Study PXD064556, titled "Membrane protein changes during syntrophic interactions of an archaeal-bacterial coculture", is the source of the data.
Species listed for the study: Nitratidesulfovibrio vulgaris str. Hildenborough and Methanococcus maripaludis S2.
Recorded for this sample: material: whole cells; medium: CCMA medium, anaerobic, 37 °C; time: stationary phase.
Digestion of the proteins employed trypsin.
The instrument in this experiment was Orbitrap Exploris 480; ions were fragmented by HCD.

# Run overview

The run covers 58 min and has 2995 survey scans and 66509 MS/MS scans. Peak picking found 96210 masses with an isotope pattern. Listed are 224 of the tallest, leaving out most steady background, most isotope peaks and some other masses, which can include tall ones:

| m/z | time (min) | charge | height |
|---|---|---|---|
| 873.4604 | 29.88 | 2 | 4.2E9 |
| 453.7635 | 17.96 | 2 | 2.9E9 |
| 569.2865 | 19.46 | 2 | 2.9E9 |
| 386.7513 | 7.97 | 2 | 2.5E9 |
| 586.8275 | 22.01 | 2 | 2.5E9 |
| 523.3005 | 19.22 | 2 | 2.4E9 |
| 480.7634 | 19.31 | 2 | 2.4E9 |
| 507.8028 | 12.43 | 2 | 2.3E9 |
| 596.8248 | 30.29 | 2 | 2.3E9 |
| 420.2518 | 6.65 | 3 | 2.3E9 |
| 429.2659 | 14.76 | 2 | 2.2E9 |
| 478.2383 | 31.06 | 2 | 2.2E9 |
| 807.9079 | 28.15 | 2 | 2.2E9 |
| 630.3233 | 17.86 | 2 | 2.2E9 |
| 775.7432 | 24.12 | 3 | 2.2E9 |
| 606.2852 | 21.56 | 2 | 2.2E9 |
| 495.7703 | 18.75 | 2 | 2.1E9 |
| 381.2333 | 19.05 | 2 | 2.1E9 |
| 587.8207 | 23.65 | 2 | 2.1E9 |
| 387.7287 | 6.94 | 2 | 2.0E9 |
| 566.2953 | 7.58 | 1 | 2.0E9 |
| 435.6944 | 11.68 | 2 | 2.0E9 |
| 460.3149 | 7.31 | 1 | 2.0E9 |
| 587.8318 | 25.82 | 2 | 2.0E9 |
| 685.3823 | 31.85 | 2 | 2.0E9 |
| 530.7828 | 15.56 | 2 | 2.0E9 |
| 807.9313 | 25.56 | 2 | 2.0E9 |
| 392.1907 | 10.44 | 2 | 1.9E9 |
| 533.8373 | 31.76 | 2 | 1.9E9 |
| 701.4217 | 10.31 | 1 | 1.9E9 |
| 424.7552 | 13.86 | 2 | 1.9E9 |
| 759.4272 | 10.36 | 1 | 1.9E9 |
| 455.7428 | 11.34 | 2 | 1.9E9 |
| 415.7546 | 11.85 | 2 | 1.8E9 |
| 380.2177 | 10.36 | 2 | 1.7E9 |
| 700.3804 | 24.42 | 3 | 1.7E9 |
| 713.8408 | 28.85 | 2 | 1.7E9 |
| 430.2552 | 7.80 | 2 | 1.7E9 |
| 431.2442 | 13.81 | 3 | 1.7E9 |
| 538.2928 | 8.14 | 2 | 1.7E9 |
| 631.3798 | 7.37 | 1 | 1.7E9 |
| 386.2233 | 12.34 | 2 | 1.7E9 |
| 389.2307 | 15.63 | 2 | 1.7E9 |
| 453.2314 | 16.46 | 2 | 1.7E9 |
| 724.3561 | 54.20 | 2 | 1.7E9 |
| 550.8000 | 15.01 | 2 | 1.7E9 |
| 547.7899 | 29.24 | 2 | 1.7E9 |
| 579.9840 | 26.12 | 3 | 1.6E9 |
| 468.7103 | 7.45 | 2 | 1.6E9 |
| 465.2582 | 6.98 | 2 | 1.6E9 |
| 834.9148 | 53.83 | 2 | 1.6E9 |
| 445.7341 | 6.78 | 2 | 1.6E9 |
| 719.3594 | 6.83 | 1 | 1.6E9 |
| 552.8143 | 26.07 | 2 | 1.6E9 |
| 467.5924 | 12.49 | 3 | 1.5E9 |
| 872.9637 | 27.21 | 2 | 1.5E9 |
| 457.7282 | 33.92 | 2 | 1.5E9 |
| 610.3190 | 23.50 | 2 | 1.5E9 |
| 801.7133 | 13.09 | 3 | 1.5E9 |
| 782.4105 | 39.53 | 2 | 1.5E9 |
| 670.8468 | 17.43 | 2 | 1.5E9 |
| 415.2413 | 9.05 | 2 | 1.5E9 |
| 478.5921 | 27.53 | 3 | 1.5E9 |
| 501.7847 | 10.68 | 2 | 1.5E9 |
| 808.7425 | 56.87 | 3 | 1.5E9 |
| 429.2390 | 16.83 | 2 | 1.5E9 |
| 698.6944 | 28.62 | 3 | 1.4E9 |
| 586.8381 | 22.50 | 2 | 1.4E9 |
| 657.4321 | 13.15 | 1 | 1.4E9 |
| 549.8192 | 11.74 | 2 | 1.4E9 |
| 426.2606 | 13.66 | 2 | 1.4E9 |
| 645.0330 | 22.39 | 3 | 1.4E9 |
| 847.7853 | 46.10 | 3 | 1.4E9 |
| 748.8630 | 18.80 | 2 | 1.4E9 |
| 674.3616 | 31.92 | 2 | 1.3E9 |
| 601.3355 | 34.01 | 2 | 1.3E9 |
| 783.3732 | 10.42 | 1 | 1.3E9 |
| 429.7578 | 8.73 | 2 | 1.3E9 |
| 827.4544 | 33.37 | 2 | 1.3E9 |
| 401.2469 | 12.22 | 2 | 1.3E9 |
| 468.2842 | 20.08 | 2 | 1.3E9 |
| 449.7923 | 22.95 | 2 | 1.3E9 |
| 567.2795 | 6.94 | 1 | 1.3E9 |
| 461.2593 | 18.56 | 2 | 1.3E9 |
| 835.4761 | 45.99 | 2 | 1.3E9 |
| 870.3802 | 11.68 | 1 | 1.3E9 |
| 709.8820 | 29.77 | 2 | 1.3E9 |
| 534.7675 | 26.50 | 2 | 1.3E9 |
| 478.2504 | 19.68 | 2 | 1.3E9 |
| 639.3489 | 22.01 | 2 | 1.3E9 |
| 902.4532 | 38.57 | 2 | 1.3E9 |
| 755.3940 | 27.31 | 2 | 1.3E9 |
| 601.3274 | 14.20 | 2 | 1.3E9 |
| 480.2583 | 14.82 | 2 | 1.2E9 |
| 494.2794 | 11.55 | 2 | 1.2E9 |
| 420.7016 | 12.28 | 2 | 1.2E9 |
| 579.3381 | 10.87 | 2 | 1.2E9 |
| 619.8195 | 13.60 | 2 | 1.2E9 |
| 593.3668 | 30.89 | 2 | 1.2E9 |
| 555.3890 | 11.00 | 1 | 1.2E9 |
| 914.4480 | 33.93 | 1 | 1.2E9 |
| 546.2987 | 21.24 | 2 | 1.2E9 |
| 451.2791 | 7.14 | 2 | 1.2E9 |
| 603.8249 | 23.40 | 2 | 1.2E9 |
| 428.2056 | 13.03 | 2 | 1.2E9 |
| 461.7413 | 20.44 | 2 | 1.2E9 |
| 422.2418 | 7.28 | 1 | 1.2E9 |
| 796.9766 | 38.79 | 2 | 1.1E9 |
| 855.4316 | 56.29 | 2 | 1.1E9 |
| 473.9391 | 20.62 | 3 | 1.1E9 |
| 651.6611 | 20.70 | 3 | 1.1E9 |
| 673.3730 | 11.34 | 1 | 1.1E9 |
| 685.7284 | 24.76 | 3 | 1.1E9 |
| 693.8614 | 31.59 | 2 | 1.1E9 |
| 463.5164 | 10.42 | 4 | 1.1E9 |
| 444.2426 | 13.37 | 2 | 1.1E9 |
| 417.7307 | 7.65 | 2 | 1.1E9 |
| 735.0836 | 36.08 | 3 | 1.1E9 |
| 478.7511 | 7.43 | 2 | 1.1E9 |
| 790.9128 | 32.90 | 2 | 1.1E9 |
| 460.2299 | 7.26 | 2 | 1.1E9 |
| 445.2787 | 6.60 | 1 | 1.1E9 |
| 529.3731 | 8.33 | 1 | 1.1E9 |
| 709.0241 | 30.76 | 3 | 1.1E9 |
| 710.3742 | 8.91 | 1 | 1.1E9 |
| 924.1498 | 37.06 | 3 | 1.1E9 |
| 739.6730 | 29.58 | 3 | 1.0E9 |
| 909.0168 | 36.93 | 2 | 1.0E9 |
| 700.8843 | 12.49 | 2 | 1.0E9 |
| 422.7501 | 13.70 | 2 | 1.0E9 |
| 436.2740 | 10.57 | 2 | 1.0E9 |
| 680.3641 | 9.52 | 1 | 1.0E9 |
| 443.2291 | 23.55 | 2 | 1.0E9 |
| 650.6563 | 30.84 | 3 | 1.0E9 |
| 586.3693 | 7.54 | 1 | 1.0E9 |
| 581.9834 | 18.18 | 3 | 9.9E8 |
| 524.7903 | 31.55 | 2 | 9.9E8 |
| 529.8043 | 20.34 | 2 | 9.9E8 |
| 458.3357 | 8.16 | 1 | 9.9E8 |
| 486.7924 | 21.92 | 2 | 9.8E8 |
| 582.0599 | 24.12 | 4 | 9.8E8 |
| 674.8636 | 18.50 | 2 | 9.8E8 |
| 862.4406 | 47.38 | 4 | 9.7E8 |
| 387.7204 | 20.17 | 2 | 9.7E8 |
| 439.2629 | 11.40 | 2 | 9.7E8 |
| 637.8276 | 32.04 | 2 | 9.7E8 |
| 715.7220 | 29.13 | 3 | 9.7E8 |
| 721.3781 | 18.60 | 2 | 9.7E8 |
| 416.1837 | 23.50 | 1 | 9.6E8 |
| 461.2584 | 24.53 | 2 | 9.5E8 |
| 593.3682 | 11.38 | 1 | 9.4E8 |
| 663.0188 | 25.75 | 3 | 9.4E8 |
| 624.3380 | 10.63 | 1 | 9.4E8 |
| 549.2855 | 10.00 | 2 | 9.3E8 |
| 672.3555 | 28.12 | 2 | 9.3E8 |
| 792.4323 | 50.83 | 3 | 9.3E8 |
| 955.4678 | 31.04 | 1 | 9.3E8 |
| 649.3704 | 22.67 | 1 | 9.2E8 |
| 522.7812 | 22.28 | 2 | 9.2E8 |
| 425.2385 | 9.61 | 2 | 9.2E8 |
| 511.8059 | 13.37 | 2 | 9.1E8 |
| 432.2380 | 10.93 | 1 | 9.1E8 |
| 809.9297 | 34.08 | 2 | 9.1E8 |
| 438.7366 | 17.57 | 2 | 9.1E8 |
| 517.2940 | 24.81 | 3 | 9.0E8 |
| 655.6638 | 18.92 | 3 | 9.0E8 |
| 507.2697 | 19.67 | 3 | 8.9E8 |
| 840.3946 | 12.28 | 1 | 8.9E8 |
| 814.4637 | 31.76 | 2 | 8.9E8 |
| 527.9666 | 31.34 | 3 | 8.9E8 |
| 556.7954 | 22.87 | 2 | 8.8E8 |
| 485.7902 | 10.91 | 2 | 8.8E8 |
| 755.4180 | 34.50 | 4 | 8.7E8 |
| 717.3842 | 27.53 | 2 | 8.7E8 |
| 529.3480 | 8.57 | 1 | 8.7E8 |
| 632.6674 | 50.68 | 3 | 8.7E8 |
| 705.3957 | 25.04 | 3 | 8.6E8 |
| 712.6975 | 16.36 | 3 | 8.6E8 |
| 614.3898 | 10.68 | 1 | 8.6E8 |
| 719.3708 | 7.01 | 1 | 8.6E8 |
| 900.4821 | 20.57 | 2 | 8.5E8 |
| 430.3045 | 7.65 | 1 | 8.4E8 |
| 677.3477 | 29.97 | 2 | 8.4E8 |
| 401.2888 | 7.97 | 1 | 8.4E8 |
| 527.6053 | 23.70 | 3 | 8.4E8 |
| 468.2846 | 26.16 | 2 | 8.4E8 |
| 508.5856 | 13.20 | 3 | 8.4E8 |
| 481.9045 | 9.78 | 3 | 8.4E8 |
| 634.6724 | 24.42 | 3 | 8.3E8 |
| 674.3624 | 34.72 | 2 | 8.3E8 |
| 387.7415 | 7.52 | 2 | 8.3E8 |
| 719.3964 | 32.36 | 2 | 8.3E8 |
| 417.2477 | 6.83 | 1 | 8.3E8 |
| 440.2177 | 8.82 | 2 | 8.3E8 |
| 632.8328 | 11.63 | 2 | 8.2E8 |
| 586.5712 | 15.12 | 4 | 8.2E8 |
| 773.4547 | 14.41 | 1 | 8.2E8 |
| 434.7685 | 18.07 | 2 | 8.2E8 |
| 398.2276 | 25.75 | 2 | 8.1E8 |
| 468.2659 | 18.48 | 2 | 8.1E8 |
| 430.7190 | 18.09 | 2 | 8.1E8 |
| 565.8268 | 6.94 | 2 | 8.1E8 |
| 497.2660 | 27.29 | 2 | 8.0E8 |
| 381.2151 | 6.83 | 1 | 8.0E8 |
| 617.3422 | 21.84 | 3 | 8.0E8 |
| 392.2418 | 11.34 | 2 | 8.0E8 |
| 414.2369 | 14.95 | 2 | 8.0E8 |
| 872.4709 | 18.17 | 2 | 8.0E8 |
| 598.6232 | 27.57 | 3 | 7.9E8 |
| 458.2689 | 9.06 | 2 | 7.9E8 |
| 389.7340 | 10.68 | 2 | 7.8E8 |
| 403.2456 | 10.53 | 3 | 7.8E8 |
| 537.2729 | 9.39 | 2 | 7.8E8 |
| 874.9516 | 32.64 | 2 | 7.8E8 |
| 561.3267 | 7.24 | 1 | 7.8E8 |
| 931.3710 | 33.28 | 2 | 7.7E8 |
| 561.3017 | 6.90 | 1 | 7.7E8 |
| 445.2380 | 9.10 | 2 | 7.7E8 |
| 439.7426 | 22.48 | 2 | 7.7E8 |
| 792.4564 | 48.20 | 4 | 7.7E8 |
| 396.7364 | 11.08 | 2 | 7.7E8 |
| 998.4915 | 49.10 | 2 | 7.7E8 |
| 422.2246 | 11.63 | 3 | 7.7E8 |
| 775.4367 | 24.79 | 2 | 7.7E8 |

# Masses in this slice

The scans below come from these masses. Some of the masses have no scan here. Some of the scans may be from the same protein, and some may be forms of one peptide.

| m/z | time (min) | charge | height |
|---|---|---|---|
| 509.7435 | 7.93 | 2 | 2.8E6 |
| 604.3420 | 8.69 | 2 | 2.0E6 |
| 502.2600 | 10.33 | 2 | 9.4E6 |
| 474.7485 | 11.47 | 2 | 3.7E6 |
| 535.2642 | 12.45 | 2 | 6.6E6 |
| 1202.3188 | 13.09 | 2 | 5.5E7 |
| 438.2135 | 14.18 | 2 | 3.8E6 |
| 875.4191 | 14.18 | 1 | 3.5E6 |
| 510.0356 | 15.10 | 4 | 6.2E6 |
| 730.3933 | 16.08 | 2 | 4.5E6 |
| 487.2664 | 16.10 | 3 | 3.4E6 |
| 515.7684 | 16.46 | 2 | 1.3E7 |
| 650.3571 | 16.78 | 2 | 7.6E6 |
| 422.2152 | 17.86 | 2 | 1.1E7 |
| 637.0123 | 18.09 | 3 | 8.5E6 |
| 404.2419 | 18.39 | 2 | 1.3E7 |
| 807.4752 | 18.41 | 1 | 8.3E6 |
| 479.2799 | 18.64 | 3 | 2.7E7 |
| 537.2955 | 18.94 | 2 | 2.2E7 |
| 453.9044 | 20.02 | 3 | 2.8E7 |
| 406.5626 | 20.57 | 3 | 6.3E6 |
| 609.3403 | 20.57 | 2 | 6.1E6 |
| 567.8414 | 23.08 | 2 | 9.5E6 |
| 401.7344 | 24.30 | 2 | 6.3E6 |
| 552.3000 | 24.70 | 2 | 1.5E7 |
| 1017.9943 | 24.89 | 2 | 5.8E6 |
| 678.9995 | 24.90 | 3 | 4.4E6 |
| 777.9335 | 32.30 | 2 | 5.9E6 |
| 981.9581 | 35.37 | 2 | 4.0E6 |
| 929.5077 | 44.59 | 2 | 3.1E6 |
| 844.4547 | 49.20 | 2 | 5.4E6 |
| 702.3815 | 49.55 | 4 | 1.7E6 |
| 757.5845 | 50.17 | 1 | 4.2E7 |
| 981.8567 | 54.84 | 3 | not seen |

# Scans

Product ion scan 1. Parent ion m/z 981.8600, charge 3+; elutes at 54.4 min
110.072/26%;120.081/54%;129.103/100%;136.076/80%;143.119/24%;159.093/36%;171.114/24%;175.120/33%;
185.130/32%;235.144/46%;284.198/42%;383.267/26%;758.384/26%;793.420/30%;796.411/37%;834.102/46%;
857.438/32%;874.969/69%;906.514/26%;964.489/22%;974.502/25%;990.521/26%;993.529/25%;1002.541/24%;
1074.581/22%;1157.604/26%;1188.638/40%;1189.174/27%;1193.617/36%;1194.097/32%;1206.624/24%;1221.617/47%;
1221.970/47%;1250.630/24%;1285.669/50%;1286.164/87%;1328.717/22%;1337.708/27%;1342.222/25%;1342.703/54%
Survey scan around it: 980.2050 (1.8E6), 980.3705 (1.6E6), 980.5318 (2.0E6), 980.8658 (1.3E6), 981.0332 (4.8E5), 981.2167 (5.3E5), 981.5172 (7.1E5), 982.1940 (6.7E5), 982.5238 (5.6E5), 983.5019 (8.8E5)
Sequence: no reliable match

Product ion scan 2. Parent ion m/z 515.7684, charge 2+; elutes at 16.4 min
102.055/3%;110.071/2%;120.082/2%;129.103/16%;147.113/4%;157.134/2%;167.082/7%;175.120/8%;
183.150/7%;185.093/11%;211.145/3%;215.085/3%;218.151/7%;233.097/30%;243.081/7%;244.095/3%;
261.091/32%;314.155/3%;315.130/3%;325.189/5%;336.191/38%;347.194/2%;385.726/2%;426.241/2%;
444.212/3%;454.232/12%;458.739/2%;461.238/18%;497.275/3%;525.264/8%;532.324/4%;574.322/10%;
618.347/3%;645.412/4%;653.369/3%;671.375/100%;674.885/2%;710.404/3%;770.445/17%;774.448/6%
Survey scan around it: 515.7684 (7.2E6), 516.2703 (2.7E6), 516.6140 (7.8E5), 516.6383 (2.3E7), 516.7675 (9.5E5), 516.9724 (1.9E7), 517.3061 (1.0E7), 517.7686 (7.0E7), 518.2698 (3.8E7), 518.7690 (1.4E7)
Sequence: EMVPINEAK
Estimated confidence: confident
Fragment ions:
  102.055 a1
  129.103 y1-H2O
  147.113 y1
  183.150 internal-PI-CO
  211.145 internal-PI
  218.151 y2
  233.097 a2
  243.081 b2-H2O
  244.095 internal-NE
  261.091 b2
  315.130 internal-NEA
  325.189 internal-PIN
  336.191 y6²⁺
  347.194 y3
  385.726 y7²⁺
  444.212 y4-NH3
  454.232 internal-PINE
  461.238 y4
  574.322 y5
  653.369 y6-H2O
  671.375 y6
  770.445 y7

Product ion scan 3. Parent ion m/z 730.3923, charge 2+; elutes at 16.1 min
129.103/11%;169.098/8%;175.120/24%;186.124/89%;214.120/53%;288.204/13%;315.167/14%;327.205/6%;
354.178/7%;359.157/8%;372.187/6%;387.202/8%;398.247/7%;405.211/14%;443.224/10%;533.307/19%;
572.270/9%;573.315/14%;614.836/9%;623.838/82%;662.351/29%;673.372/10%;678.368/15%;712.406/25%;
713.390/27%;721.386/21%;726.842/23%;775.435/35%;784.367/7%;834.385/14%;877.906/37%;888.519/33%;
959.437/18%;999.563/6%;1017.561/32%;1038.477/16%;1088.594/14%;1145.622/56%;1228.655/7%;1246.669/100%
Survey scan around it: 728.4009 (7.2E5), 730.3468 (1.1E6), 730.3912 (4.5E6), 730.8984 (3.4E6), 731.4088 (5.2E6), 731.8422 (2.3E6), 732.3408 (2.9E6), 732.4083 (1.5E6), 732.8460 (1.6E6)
Sequence: NVTGAELIEKGGGSK
Estimated confidence: confident
Fragment ions:
  129.103 y1-H2O
  186.124 a2
  214.120 b2
  315.167 b3
  354.178 b4-H2O
  359.157 internal-TGAE
  372.187 b4
  387.202 y5-H2O
  405.211 y5
  443.224 b5
  533.307 y6
  572.270 b6
  573.315 y12²⁺
  614.836 y13-H2O²⁺
  623.838 y13²⁺
  662.351 y7
  673.372 y14²⁺
  721.386 parent-H2O²⁺
  775.435 y8
  888.519 y9
  1017.561 y10
  1088.594 y11
  1145.622 y12
  1228.655 y13-H2O
  1246.669 y13

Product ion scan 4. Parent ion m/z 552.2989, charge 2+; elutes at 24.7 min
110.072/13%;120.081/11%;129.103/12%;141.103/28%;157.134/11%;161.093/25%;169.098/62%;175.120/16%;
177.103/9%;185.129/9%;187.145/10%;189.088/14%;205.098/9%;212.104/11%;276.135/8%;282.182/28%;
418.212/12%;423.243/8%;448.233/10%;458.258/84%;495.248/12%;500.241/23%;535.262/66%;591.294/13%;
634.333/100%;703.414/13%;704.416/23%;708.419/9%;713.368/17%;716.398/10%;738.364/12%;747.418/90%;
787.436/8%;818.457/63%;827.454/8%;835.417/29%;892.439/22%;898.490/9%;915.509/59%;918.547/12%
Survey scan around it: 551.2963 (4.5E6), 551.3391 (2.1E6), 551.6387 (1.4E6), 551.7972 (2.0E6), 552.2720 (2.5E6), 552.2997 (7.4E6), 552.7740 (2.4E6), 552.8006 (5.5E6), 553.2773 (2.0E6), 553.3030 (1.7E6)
Sequence: TSPAIVSSWR
Estimated confidence: confident
Fragment ions:
  141.103 internal-PA-CO
  157.134 internal-AI-CO
  161.093 a2
  169.098 internal-PA
  175.120 y1
  185.129 internal-AI
  189.088 b2
  282.182 internal-PAI
  448.233 y3
  458.258 y8²⁺
  535.262 y4
  634.333 y5
  747.418 y6
  818.457 y7
  898.490 y8-NH3
  915.509 y8
Further peaks fit a co-eluting peptide: NPGPFMDVAR (2+, m/z 552.27): b2 212.104, y5 591.294, y6 738.364, y7 835.417, y8 892.439

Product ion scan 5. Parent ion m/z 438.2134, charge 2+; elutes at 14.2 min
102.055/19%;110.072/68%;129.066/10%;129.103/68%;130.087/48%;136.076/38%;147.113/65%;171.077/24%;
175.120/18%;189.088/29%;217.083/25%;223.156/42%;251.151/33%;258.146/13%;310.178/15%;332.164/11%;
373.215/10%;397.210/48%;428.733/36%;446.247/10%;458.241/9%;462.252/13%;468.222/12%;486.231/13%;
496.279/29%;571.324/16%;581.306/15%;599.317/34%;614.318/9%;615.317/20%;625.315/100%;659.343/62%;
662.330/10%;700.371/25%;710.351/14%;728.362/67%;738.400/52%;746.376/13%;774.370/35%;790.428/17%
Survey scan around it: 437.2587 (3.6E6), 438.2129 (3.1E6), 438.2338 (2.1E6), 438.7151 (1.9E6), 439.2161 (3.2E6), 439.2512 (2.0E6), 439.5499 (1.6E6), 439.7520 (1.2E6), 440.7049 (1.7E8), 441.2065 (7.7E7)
Sequence: TDYVSYK
Estimated confidence: confident
Fragment ions:
  129.103 y1-H2O
  130.087 y1-NH3
  136.076 Y immonium
  147.113 y1
  189.088 a2
  217.083 b2
  310.178 y2
  397.210 y3
  496.279 y4
  659.343 y5
  774.370 y6

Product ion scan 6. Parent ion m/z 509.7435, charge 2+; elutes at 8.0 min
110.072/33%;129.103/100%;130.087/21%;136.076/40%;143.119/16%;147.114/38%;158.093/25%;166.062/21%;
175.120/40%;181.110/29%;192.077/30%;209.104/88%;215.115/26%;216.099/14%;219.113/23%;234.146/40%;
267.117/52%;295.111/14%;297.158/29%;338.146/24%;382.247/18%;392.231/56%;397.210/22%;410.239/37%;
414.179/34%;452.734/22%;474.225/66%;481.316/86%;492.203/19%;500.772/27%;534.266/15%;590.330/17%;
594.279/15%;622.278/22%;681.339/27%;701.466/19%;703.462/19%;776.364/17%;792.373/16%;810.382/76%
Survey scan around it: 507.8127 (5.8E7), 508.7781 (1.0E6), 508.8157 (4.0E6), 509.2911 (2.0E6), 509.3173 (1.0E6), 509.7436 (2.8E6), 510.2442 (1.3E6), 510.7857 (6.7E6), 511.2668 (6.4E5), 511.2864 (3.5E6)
Sequence: AHEFHYSK
Estimated confidence: confident
Fragment ions:
  110.072 H immonium
  129.103 y1-H2O
  130.087 y1-NH3
  136.076 Y immonium
  147.114 y1
  181.110 a2
  209.104 b2
  234.146 y2
  338.146 b3
  397.210 y3
  414.179 internal-HEF
  474.225 y7²⁺
  534.266 y4
  594.279 a5
  622.278 b5
  681.339 y5
  792.373 y6-H2O
  810.382 y6

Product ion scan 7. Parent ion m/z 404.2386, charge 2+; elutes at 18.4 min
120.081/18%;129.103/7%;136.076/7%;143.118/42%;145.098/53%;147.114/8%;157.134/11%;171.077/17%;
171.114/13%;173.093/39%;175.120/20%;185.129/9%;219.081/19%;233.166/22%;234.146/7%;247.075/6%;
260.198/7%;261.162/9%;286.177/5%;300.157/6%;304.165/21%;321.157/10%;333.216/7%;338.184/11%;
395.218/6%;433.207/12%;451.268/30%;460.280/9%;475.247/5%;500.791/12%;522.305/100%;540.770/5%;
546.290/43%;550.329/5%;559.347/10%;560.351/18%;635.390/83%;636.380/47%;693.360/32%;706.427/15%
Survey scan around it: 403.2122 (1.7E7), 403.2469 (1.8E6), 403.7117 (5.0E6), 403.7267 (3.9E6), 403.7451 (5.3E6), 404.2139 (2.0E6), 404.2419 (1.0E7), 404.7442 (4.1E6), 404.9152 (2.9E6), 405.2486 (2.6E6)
Sequence: TAIAIYR
Estimated confidence: probable
Fragment ions:
  136.076 Y immonium
  145.098 a2
  157.134 internal-AI-CO
  173.093 b2
  175.120 y1
  185.129 internal-AI
  286.177 b3
  321.157 y2-NH3
  338.184 y2
  451.268 y3
  522.305 y4
  635.390 y5
  706.427 y6

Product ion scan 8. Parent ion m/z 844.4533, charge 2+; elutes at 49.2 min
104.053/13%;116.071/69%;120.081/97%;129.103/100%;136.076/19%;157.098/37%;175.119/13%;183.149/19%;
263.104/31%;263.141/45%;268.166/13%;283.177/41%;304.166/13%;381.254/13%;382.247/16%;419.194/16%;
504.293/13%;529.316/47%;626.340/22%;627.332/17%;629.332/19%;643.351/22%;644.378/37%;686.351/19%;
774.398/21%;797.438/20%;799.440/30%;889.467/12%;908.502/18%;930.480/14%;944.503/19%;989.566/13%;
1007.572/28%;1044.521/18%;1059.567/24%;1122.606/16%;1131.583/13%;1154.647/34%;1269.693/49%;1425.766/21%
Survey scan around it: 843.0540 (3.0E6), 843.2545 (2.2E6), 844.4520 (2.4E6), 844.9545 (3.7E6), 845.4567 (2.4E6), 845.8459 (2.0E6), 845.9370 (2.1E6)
Sequence: GVFDPLGIMNPGKVFP
Estimated confidence: confident
Fragment ions:
  104.053 M immonium
  116.071 y1
  120.081 F immonium
  129.103 a2
  157.098 b2
  263.104 internal-FD
  263.141 y2
  268.166 internal-PLG
  283.177 internal-PGK
  304.166 b3
  381.254 internal-PLGI
  382.247 internal-PGKV
  419.194 b4
  529.316 internal-PGKVF
  626.340 internal-PLGIMN
  629.332 b6
  644.378 y6
  686.351 b7
  799.440 b8
  889.467 y8
  930.480 b9
  1044.521 b10
  1059.567 y10
  1269.693 y12
  1425.766 b14

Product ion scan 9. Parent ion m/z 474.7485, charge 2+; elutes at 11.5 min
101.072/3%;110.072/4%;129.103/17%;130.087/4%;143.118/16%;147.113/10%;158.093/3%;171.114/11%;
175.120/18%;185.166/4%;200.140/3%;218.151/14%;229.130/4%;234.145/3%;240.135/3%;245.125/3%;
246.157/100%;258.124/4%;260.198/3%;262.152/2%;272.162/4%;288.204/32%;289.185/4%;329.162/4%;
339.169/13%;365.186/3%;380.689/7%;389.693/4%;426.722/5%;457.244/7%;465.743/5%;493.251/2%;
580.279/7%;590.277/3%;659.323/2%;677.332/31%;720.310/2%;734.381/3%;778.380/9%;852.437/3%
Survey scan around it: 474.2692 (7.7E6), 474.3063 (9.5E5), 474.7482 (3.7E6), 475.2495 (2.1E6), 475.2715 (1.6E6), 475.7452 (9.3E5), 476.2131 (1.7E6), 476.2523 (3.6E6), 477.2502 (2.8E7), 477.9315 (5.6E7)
Sequence: GLTPSQSMK
Estimated confidence: confident
Fragment ions:
  101.072 Q immonium
  129.103 y1-H2O
  130.087 y1-NH3
  143.118 a2
  147.113 y1
  171.114 b2
  272.162 b3
  339.169 y6²⁺
  365.186 y3
  380.689 y7-H2O²⁺
  389.693 y7²⁺
  465.743 parent-H2O²⁺
  493.251 y4
  580.279 y5
  659.323 y6-H2O
  677.332 y6
  778.380 y7

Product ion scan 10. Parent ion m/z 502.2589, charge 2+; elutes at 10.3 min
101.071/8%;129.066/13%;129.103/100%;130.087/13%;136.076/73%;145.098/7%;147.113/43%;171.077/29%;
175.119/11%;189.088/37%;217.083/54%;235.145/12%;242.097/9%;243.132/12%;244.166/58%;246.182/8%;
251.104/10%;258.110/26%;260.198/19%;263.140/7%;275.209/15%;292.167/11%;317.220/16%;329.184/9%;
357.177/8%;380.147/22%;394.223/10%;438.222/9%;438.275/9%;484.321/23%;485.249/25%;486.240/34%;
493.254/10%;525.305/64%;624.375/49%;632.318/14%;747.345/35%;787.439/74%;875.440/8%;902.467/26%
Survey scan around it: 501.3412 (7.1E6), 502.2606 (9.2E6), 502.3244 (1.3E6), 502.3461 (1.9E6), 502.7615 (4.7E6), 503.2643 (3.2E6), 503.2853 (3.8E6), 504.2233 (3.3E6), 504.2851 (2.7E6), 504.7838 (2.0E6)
Compared with scan 5, this peptide measures about 128.09 Da heavier. The peaks in common include scan 5's b2 and y1. Shifted by that mass: scan 5's y2 to 438.275 (y3 here), y3 to 525.305 (y4 here), y4 to 624.375 (y5 here), y5 to 787.439 (y6 here), y6 to 902.467 (y7 here).
Sequence: TDYVSYKK
Estimated confidence: confident
Fragment ions:
  129.103 y1-H2O
  130.087 y1-NH3
  136.076 Y immonium
  147.113 y1
  189.088 a2
  217.083 b2
  235.145 internal-YV-CO
  251.104 internal-SY
  263.140 internal-YV
  275.209 y2
  292.167 internal-YK
  380.147 b3
  394.223 y6²⁺
  438.275 y3
  493.254 parent-H2O²⁺
  525.305 y4
  624.375 y5
  787.439 y6
  902.467 y7

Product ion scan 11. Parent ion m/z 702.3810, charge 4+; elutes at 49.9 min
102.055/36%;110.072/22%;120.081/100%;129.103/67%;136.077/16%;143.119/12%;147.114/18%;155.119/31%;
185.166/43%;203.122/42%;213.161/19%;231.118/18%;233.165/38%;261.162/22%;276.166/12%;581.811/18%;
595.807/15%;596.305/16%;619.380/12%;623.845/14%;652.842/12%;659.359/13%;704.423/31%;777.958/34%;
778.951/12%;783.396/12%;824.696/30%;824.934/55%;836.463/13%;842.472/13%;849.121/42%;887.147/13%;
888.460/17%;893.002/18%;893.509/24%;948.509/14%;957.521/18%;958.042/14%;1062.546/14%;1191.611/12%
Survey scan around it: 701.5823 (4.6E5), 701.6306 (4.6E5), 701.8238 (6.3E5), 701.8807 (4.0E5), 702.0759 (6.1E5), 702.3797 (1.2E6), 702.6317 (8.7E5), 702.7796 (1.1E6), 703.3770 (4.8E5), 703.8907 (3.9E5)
Sequence: none found

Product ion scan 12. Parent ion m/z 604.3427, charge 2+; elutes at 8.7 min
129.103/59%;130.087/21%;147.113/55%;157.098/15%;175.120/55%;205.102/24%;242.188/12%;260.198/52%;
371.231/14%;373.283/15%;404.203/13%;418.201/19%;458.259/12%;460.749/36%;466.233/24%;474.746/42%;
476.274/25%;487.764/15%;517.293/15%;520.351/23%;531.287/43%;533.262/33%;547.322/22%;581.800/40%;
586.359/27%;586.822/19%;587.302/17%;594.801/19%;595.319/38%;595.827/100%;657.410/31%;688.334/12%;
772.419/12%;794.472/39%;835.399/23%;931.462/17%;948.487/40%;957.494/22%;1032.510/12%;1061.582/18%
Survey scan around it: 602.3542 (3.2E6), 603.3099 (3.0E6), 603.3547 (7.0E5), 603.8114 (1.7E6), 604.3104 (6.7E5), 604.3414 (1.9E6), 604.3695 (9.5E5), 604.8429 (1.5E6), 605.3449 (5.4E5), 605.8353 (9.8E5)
Sequence: NGNKHHFILK
Estimated confidence: confident
Fragment ions:
  129.103 y1-H2O
  130.087 y1-NH3
  147.113 y1
  242.188 y2-H2O
  260.198 y2
  373.283 y3
  418.201 b7²⁺
  466.233 b8-NH3²⁺
  474.746 b8²⁺
  520.351 y4
  531.287 b9²⁺
  533.262 b5-H2O
  547.322 y9²⁺
  595.827 parent-NH3²⁺
  657.410 y5
  688.334 b6
  794.472 y6
  835.399 b7
  931.462 b8-NH3
  948.487 b8
  1061.582 b9

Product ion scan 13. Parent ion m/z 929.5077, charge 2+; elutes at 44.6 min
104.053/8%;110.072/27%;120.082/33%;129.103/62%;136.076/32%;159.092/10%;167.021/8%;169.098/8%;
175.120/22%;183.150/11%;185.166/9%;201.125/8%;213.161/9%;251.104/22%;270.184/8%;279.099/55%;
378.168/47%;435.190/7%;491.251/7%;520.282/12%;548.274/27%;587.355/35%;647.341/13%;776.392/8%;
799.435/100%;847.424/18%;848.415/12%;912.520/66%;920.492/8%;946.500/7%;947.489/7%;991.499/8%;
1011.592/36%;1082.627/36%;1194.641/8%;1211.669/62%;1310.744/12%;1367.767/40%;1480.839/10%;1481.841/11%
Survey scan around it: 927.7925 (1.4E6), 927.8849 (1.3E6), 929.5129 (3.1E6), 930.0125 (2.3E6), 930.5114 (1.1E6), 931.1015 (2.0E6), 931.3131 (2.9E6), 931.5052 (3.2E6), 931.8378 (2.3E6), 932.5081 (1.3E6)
Sequence: DYVLGVEAVLPDGELLR
Estimated confidence: confident
Fragment ions:
  136.076 Y immonium
  175.120 y1
  185.166 internal-VL-CO
  213.161 internal-VL
  251.104 a2
  270.184 internal-VLG
  279.099 b2
  378.168 b3
  491.251 b4
  520.282 a5
  548.274 b5
  587.355 y5
  647.341 b6
  776.392 b7
  799.435 y7
  847.424 b8
  912.520 y8
  946.500 b9
  1011.592 y9
  1082.627 y10
  1194.641 y11-NH3
  1211.669 y11
  1310.744 y12
  1367.767 y13
  1480.839 y14
  1481.841 y14+i

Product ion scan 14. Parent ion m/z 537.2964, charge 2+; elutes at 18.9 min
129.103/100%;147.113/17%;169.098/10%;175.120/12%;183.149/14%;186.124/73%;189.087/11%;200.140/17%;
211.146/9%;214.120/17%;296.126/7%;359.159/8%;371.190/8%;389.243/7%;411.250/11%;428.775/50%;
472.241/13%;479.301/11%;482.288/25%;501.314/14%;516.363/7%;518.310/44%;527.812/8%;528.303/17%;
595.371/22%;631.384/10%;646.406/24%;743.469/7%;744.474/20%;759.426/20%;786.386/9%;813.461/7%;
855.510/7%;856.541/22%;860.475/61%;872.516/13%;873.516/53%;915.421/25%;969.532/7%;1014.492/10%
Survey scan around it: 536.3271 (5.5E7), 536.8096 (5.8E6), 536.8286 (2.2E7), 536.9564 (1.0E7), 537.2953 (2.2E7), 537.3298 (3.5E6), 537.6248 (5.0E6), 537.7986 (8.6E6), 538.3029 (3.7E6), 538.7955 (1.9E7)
Compared with scan 3, this peptide measures about 386.19 Da lighter. The peaks in common include that scan's b2. Shifted by that mass: scan 3's y6 to 147.113 (y1 here), y8 to 389.243 (y3 here), y12 to 759.426 (y7 here), y13 to 860.475 (y8 here).
Sequence: NVTGAELIEK
Estimated confidence: probable
Fragment ions:
  129.103 y1-H2O
  147.113 y1
  186.124 a2
  214.120 b2
  359.159 internal-TGAE
  389.243 y3
  759.426 y7
  860.475 y8

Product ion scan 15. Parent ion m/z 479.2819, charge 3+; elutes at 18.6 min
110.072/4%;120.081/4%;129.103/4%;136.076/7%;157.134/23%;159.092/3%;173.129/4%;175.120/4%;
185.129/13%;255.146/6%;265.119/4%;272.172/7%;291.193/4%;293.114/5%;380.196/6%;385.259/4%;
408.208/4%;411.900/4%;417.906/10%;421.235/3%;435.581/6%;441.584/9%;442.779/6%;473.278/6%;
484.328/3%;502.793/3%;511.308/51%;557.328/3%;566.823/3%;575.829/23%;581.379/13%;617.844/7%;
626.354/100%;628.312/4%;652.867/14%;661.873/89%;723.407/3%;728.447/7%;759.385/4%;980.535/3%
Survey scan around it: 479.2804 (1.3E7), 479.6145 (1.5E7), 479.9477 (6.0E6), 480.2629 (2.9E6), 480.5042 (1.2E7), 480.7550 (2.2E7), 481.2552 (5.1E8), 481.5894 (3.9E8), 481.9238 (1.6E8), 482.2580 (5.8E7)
Sequence: LATEHRFPVIPR
Estimated confidence: confident
Fragment ions:
  110.072 H immonium
  120.081 F immonium
  157.134 a2
  175.120 y1
  185.129 b2
  255.146 y2-NH3
  272.172 y2
  291.193 y5²⁺
  385.259 y3
  417.906 y10³⁺
  441.584 y11³⁺
  442.779 y7²⁺
  473.278 parent-H2O³⁺
  484.328 y4
  502.793 y8-NH3²⁺
  511.308 y8²⁺
  566.823 y9-H2O²⁺
  575.829 y9²⁺
  581.379 y5
  617.844 y10-NH3²⁺
  626.354 y10²⁺
  652.867 y11-H2O²⁺
  661.873 y11²⁺
  728.447 y6

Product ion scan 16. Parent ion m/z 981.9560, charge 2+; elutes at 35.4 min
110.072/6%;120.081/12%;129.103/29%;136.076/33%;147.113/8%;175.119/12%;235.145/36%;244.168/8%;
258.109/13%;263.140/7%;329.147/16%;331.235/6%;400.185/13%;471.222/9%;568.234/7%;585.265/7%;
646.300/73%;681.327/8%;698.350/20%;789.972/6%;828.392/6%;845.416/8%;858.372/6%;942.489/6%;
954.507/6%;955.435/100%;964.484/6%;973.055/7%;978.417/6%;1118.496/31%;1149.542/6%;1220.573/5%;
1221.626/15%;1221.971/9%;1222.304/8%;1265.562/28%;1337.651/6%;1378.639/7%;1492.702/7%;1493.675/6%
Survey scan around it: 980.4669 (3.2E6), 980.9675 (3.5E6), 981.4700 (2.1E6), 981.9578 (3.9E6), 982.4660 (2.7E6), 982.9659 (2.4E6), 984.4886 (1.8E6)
Sequence: DAAAAANLFYPPDPAGMDR
Estimated confidence: confident
Fragment ions:
  120.081 F immonium
  136.076 Y immonium
  175.119 y1
  258.109 b3
  329.147 b4
  400.185 b5
  471.222 b6
  568.234 b7-NH3
  585.265 b7
  646.300 y6
  681.327 b8-NH3
  698.350 b8
  828.392 b9-NH3
  845.416 b9
  858.372 y8
  955.435 y9
  1118.496 y10
  1265.562 y11
  1378.639 y12
  1492.702 y13

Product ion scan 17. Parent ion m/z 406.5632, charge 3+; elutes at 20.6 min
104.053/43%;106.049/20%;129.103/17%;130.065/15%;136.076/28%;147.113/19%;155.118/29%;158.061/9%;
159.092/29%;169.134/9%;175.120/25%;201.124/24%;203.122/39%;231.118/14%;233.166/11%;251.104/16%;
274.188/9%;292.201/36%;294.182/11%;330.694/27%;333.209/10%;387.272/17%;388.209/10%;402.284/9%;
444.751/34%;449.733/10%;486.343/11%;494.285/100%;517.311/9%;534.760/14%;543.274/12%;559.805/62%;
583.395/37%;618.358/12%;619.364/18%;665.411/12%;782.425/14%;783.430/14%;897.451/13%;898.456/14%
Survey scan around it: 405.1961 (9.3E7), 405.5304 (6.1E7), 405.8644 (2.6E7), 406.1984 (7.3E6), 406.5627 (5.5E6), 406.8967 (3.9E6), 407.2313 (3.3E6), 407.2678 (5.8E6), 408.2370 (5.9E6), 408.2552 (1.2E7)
Sequence: VMVLDVETRR
Estimated confidence: confident
Fragment ions:
  104.053 M immonium
  175.120 y1
  203.122 a2
  231.118 b2
  330.694 y5²⁺
  388.209 y6²⁺
  444.751 y7²⁺
  494.285 y8²⁺
  559.805 y9²⁺

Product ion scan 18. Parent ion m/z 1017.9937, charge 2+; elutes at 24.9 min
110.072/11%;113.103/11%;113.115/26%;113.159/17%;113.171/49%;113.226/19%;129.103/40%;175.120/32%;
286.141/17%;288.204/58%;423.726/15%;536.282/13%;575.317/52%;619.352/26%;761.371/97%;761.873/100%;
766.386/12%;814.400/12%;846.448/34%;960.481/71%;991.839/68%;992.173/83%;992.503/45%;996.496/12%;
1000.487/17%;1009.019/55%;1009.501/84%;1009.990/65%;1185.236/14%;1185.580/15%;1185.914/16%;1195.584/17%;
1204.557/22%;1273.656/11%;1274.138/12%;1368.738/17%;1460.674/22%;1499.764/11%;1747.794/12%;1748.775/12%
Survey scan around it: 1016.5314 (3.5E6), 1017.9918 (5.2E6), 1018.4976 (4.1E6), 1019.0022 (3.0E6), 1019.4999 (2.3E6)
Sequence: DAVLDTAGAPYDRDASELR
Estimated confidence: probable
Fragment ions:
  175.120 y1
  286.141 b3
  288.204 y2
  575.317 y5
  761.371 y14²⁺
  761.873 y14²⁺+i
  814.400 b9
  846.448 y7
  960.481 y18²⁺
  1204.557 y10-NH3
  1460.674 b14
  1747.794 b17

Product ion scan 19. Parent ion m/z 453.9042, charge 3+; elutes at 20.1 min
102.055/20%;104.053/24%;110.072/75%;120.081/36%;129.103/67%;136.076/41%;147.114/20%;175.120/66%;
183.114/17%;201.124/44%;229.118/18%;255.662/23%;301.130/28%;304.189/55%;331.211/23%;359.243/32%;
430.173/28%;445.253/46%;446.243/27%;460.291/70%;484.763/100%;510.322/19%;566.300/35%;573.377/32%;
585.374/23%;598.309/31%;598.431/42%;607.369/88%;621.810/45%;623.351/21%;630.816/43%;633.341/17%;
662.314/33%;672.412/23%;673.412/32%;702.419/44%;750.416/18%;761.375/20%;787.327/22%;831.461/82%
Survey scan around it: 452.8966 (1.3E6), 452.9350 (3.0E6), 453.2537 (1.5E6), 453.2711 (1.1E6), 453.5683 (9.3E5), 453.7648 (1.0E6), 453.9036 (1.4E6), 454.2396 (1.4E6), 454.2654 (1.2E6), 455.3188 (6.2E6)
Sequence: QGIADLYSHQAR selected as M+1
Estimated confidence: possible
Fragment ions:
  110.072 H immonium
  136.076 Y immonium
  175.120 y1
  598.309 b6
  761.375 b7

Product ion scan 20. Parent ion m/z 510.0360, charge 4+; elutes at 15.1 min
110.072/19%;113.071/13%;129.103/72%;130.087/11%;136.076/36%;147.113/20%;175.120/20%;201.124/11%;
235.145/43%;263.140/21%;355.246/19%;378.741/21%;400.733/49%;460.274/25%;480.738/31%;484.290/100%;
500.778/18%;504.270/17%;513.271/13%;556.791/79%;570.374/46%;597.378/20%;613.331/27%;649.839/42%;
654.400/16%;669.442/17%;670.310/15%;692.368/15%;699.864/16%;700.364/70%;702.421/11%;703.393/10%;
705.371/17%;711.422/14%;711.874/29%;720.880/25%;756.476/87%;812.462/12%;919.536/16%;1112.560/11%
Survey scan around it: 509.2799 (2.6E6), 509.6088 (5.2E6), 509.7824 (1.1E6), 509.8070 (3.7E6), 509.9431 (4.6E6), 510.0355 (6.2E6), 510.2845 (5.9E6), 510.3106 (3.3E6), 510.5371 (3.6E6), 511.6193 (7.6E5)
Sequence: RVVELGGTISGEHGIGEAKK
Estimated confidence: confident
Fragment ions:
  110.072 H immonium
  129.103 y1-H2O
  130.087 y1-NH3
  147.113 y1
  355.246 b3
  484.290 b4
  504.270 y10-H2O²⁺
  513.271 y10²⁺
  556.791 y11²⁺
  597.378 b5
  613.331 y12²⁺
  654.400 b6
  692.368 y14²⁺
  702.421 y7
  711.422 b7
  711.874 y15-H2O²⁺
  720.880 y15²⁺
  812.462 b8
  1112.560 y11

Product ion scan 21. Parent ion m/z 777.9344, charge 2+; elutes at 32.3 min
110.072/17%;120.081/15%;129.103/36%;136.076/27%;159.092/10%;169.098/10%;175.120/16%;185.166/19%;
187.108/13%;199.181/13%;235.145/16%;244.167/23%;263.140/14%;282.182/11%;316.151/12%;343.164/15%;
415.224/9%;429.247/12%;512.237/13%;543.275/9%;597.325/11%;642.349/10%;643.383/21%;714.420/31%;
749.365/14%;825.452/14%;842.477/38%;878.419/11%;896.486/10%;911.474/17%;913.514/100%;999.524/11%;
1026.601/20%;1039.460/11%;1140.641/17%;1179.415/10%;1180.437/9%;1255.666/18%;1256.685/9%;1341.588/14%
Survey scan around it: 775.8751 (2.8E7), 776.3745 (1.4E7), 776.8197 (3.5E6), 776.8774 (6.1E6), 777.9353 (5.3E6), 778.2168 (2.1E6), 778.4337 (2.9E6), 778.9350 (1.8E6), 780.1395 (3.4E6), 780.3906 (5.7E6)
Sequence: VSLDNLAQATLNAPK
Estimated confidence: confident
Fragment ions:
  129.103 y1-H2O
  169.098 b2-H2O
  187.108 b2
  244.167 y2
  282.182 b3-H2O
  316.151 internal-SLD
  343.164 internal-LDN
  415.224 b4
  429.247 y4
  512.237 b5-NH3
  642.349 b6
  643.383 y6
  714.420 y7
  825.452 y8-NH3
  842.477 y8
  896.486 y9-NH3
  913.514 y9
  1026.601 y10
  1140.641 y11
  1255.666 y12

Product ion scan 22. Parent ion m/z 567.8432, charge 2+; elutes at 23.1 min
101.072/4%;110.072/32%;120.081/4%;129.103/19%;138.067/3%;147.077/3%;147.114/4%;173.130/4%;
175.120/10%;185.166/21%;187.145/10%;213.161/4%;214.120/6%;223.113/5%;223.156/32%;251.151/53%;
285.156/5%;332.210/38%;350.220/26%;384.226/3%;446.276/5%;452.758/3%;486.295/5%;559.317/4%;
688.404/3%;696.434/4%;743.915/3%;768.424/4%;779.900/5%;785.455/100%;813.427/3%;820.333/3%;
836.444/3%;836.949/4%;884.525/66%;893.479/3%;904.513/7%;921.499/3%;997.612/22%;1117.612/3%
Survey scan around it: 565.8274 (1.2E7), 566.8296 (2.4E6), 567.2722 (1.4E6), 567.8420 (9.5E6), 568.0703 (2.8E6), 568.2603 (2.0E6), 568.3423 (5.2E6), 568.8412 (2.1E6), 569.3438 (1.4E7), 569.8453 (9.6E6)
Sequence: HLVPLELSAR
Estimated confidence: probable
Fragment ions:
  110.072 H immonium
  175.120 y1
  185.166 internal-LV-CO
  213.161 internal-LV
  223.156 a2
  251.151 b2
  332.210 b3-H2O
  350.220 b3
  384.226 y7-H2O²⁺
  446.276 y4
  688.404 y6
  768.424 y7-NH3
  785.455 y7
  884.525 y8
  997.612 y9

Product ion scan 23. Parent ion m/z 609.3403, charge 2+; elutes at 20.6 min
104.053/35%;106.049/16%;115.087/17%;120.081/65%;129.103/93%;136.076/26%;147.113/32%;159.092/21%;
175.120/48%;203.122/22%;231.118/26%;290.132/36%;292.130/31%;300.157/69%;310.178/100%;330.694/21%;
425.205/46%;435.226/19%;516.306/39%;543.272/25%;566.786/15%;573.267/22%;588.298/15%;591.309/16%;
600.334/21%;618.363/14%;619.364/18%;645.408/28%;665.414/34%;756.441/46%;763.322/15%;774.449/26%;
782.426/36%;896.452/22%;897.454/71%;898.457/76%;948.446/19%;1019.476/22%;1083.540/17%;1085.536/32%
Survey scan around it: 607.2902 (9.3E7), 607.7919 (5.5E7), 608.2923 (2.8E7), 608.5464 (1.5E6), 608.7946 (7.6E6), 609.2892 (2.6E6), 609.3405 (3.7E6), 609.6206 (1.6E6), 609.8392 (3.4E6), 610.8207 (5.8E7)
Same neutral mass as scan 17, at another charge and at about the same time. Recurring here: scan 17's b2, y1 and y5²⁺.
Sequence: VMVLDVETRR
Estimated confidence: probable
Fragment ions:
  104.053 M immonium
  175.120 y1
  203.122 a2
  231.118 b2
  330.694 y5²⁺
  600.334 parent-H2O²⁺

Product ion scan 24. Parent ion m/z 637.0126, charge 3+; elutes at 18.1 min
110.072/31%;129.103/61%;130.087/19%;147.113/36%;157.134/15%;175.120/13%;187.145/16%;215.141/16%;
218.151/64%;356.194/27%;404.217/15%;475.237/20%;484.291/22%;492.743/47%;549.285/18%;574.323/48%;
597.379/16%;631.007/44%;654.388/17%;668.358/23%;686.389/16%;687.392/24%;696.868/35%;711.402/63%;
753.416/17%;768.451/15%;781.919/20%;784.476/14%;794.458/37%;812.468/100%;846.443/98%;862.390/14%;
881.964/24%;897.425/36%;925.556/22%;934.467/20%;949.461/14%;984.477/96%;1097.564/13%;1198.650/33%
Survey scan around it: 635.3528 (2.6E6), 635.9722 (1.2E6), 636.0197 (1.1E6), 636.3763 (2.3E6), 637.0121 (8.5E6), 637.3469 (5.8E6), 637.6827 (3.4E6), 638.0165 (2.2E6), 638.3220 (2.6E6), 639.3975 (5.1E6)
Against scan 20, the neutral mass is about 128.10 Da lighter. Recurring here: that scan's b4, b5, b8 and y1. Moved by the same mass, divided by the ion's charge: scan 20's y7 to 574.323 (y6 here), y11 to 984.477 (y10 here), y11²⁺ to 492.743 (y10²⁺ here), y12²⁺ to 549.285 (y11²⁺ here).
Sequence: RVVELGGTISGEHGIGEAK
Estimated confidence: confident
Fragment ions:
  110.072 H immonium
  129.103 y1-H2O
  130.087 y1-NH3
  147.113 y1
  187.145 internal-TI-CO
  215.141 internal-TI
  218.151 y2
  356.194 y7²⁺
  404.217 y4
  484.291 b4
  492.743 y10²⁺
  549.285 y11²⁺
  574.323 y6
  597.379 b5
  631.007 parent-H2O³⁺
  668.358 b13²⁺
  696.868 b14²⁺
  753.416 b15²⁺
  781.919 b16²⁺
  784.476 a8
  794.458 b8-H2O
  812.468 b8
  846.443 b17²⁺
  881.964 b18²⁺
  925.556 b9
  984.477 y10
  1097.564 y11
  1198.650 b12

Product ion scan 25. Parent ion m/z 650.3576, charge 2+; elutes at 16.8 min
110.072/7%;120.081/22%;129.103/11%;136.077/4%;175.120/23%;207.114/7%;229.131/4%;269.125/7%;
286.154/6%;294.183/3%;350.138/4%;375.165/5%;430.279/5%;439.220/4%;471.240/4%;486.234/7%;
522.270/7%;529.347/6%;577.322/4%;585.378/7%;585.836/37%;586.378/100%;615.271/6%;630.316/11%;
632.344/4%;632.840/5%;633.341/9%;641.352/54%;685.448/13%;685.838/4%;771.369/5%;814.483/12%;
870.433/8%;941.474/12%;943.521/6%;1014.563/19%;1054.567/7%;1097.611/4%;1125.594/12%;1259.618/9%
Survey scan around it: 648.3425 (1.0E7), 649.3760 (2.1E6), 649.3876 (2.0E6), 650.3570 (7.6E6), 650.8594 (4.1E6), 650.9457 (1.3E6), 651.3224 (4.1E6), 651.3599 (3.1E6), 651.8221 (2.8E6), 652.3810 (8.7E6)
Sequence: ERAEEGVVALAR
Estimated confidence: confident
Fragment ions:
  175.120 y1
  229.131 y2-NH3
  269.125 b2-NH3
  286.154 b2
  430.279 y4
  471.240 b9²⁺
  486.234 b4
  529.347 y5
  577.322 y11-NH3²⁺
  585.836 y11²⁺
  615.271 b5
  641.352 parent-H2O²⁺
  685.448 y7
  771.369 b7
  814.483 y8
  870.433 b8
  941.474 b9
  943.521 y9
  1014.563 y10
  1054.567 b10
  1125.594 b11

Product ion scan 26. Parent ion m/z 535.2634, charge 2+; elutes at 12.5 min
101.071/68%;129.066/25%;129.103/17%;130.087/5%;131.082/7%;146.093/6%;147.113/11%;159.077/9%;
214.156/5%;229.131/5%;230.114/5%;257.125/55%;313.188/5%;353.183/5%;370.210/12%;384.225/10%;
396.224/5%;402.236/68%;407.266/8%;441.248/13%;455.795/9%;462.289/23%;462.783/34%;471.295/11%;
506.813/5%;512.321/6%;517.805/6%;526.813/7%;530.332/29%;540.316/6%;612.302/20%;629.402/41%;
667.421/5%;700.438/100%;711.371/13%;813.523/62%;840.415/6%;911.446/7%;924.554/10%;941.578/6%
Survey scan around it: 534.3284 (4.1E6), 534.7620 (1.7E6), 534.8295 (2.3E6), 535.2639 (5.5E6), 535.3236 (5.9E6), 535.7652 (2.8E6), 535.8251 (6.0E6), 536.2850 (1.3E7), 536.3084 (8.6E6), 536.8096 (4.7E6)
Sequence: SAAEVGGWHR
Estimated confidence: probable
Fragment ions:
  131.082 a2
  159.077 b2
  230.114 b3
  612.302 y5
  711.371 y6
  840.415 y7
  911.446 y8

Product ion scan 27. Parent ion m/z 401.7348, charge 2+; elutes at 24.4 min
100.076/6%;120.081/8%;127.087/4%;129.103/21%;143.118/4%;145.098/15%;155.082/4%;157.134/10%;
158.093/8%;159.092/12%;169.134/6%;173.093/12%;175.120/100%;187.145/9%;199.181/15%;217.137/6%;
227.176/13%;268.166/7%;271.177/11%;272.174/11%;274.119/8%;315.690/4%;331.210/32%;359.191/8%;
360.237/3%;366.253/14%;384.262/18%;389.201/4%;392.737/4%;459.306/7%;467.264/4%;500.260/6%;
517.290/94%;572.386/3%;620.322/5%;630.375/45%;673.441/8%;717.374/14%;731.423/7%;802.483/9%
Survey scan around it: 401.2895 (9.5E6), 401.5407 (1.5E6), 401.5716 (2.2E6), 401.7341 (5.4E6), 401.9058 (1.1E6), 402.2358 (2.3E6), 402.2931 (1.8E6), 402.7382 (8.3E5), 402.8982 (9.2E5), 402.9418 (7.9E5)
Sequence: ATIWGVR
Estimated confidence: confident
Fragment ions:
  145.098 a2
  155.082 b2-H2O
  158.093 y1-NH3
  159.092 W immonium
  173.093 b2
  175.120 y1
  268.166 b3-H2O
  315.690 y5²⁺
  331.210 y3
  500.260 y4-NH3
  517.290 y4
  630.375 y5
  731.423 y6
Further peaks fit a co-eluting peptide: GVLMETIVGKR (3+, m/z 401.57): y3 360.237, y4 459.306, y5 572.386, y6 673.441, y7 802.483

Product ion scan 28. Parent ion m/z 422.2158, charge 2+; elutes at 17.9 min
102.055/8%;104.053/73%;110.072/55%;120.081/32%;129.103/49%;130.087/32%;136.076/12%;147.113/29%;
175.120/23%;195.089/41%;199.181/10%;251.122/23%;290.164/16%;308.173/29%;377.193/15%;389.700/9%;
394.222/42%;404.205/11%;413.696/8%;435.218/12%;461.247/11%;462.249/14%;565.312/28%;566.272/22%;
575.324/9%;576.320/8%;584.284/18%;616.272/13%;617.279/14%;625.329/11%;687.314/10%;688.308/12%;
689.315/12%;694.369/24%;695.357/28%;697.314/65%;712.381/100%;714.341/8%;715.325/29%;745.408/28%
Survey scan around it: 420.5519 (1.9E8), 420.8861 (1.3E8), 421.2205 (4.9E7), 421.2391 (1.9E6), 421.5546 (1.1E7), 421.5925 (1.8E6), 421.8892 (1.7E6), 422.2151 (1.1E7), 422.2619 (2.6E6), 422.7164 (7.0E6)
Sequence: not identified

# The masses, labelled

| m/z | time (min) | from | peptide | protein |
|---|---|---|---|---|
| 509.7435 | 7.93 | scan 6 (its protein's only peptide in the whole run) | AHEFHYSK | cbiA (rests on one peptide) |
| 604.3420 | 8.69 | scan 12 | NGNKHHFILK | TiaS-like TCKD domain-containing protein (Q6LWW1) |
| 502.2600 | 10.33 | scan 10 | TDYVSYKK | TiaS-like TCKD domain-containing protein (Q6LWW1) |
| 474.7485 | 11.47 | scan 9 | GLTPSQSMK | TiaS-like TCKD domain-containing protein (Q6LWW1) |
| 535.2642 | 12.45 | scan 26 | SAAEVGGWHR | ATP-dependent RNA helicase, DEAD/DEAH box family (Q72FF8) |
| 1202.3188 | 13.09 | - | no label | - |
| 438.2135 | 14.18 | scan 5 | TDYVSYK | TiaS-like TCKD domain-containing protein (Q6LWW1) |
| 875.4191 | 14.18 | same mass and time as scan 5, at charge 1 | TDYVSYK | TiaS-like TCKD domain-containing protein (Q6LWW1) |
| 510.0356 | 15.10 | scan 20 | RVVELGGTISGEHGIGEAKK | Glycolate oxidase, subunit GlcD, putative (Q72F25) |
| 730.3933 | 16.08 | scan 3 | NVTGAELIEKGGGSK | TiaS-like TCKD domain-containing protein (Q6LWW1) |
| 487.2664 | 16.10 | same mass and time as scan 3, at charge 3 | NVTGAELIEKGGGSK | TiaS-like TCKD domain-containing protein (Q6LWW1) |
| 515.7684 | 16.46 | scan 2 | EMVPINEAK | TiaS-like TCKD domain-containing protein (Q6LWW1) |
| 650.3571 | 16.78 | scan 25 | ERAEEGVVALAR | Glycolate oxidase, subunit GlcD, putative (Q72F25) |
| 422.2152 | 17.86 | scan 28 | no label | - |
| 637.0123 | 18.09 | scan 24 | RVVELGGTISGEHGIGEAK | Glycolate oxidase, subunit GlcD, putative (Q72F25) |
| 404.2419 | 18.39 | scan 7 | TAIAIYR | TiaS-like TCKD domain-containing protein (Q6LWW1) |
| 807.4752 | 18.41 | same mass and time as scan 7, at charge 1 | TAIAIYR | TiaS-like TCKD domain-containing protein (Q6LWW1) |
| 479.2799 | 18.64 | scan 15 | LATEHRFPVIPR | Glycolate oxidase, subunit GlcD, putative (Q72F25) |
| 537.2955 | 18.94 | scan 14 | NVTGAELIEK | TiaS-like TCKD domain-containing protein (Q6LWW1) |
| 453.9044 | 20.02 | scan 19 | QGIADLYSHQAR selected as M+1 (only a guess) | ATP-dependent RNA helicase, DEAD/DEAH box family (Q72FF8), if the peptide is right |
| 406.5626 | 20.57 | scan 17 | VMVLDVETRR | ATP-dependent RNA helicase, DEAD/DEAH box family (Q72FF8) |
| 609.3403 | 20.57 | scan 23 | VMVLDVETRR | ATP-dependent RNA helicase, DEAD/DEAH box family (Q72FF8) |
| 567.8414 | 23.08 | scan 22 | HLVPLELSAR | Glycolate oxidase, subunit GlcD, putative (Q72F25) |
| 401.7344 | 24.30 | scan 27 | ATIWGVR | Glycolate oxidase, subunit GlcD, putative (Q72F25) |
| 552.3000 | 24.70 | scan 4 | TSPAIVSSWR | TiaS-like TCKD domain-containing protein (Q6LWW1) |
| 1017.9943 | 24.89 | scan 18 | DAVLDTAGAPYDRDASELR | Glycolate oxidase, subunit GlcD, putative (Q72F25) |
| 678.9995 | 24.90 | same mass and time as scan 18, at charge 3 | DAVLDTAGAPYDRDASELR | Glycolate oxidase, subunit GlcD, putative (Q72F25) |
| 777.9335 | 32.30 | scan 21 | VSLDNLAQATLNAPK | ATP-dependent RNA helicase, DEAD/DEAH box family (Q72FF8) |
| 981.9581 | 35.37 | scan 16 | DAAAAANLFYPPDPAGMDR | Glycolate oxidase, subunit GlcD, putative (Q72F25) |
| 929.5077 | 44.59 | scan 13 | DYVLGVEAVLPDGELLR | Glycolate oxidase, subunit GlcD, putative (Q72F25) |
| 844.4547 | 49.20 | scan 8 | GVFDPLGIMNPGKVFP | Glycolate oxidase, subunit GlcD, putative (Q72F25) |
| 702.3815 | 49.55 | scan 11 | no label | - |
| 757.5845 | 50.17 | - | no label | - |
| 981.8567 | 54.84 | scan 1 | no label | - |

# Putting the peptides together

- Scans 2, 3, 4, 5, 7, 9, 10, 12 and 14: 9 peptides of TiaS-like TCKD domain-containing protein (MMP1593, Q6LWW1, Methanococcus maripaludis). These scans cover residues 2-9, 43-62, 111-125, 226-241 and 250-258 of its 301 residues.
- Scans 8, 13, 15, 16, 18, 20, 22, 24, 25 and 27: 10 peptides of Glycolate oxidase, subunit GlcD, putative (DVU_0390, Q72F25, Nitratidesulfovibrio vulgaris). These scans cover residues 23-41, 62-73, 123-141, 165-181, 320-326, 394-435 and 445-460 of its 460 residues.
- Scans 17, 21, 23 and 26: 3 peptides of ATP-dependent RNA helicase, DEAD/DEAH box family (DVU_0256, Q72FF8, Nitratidesulfovibrio vulgaris). These scans cover residues 948-967 and 1048-1062 of its 1121 residues. Scan 19 may belong here too.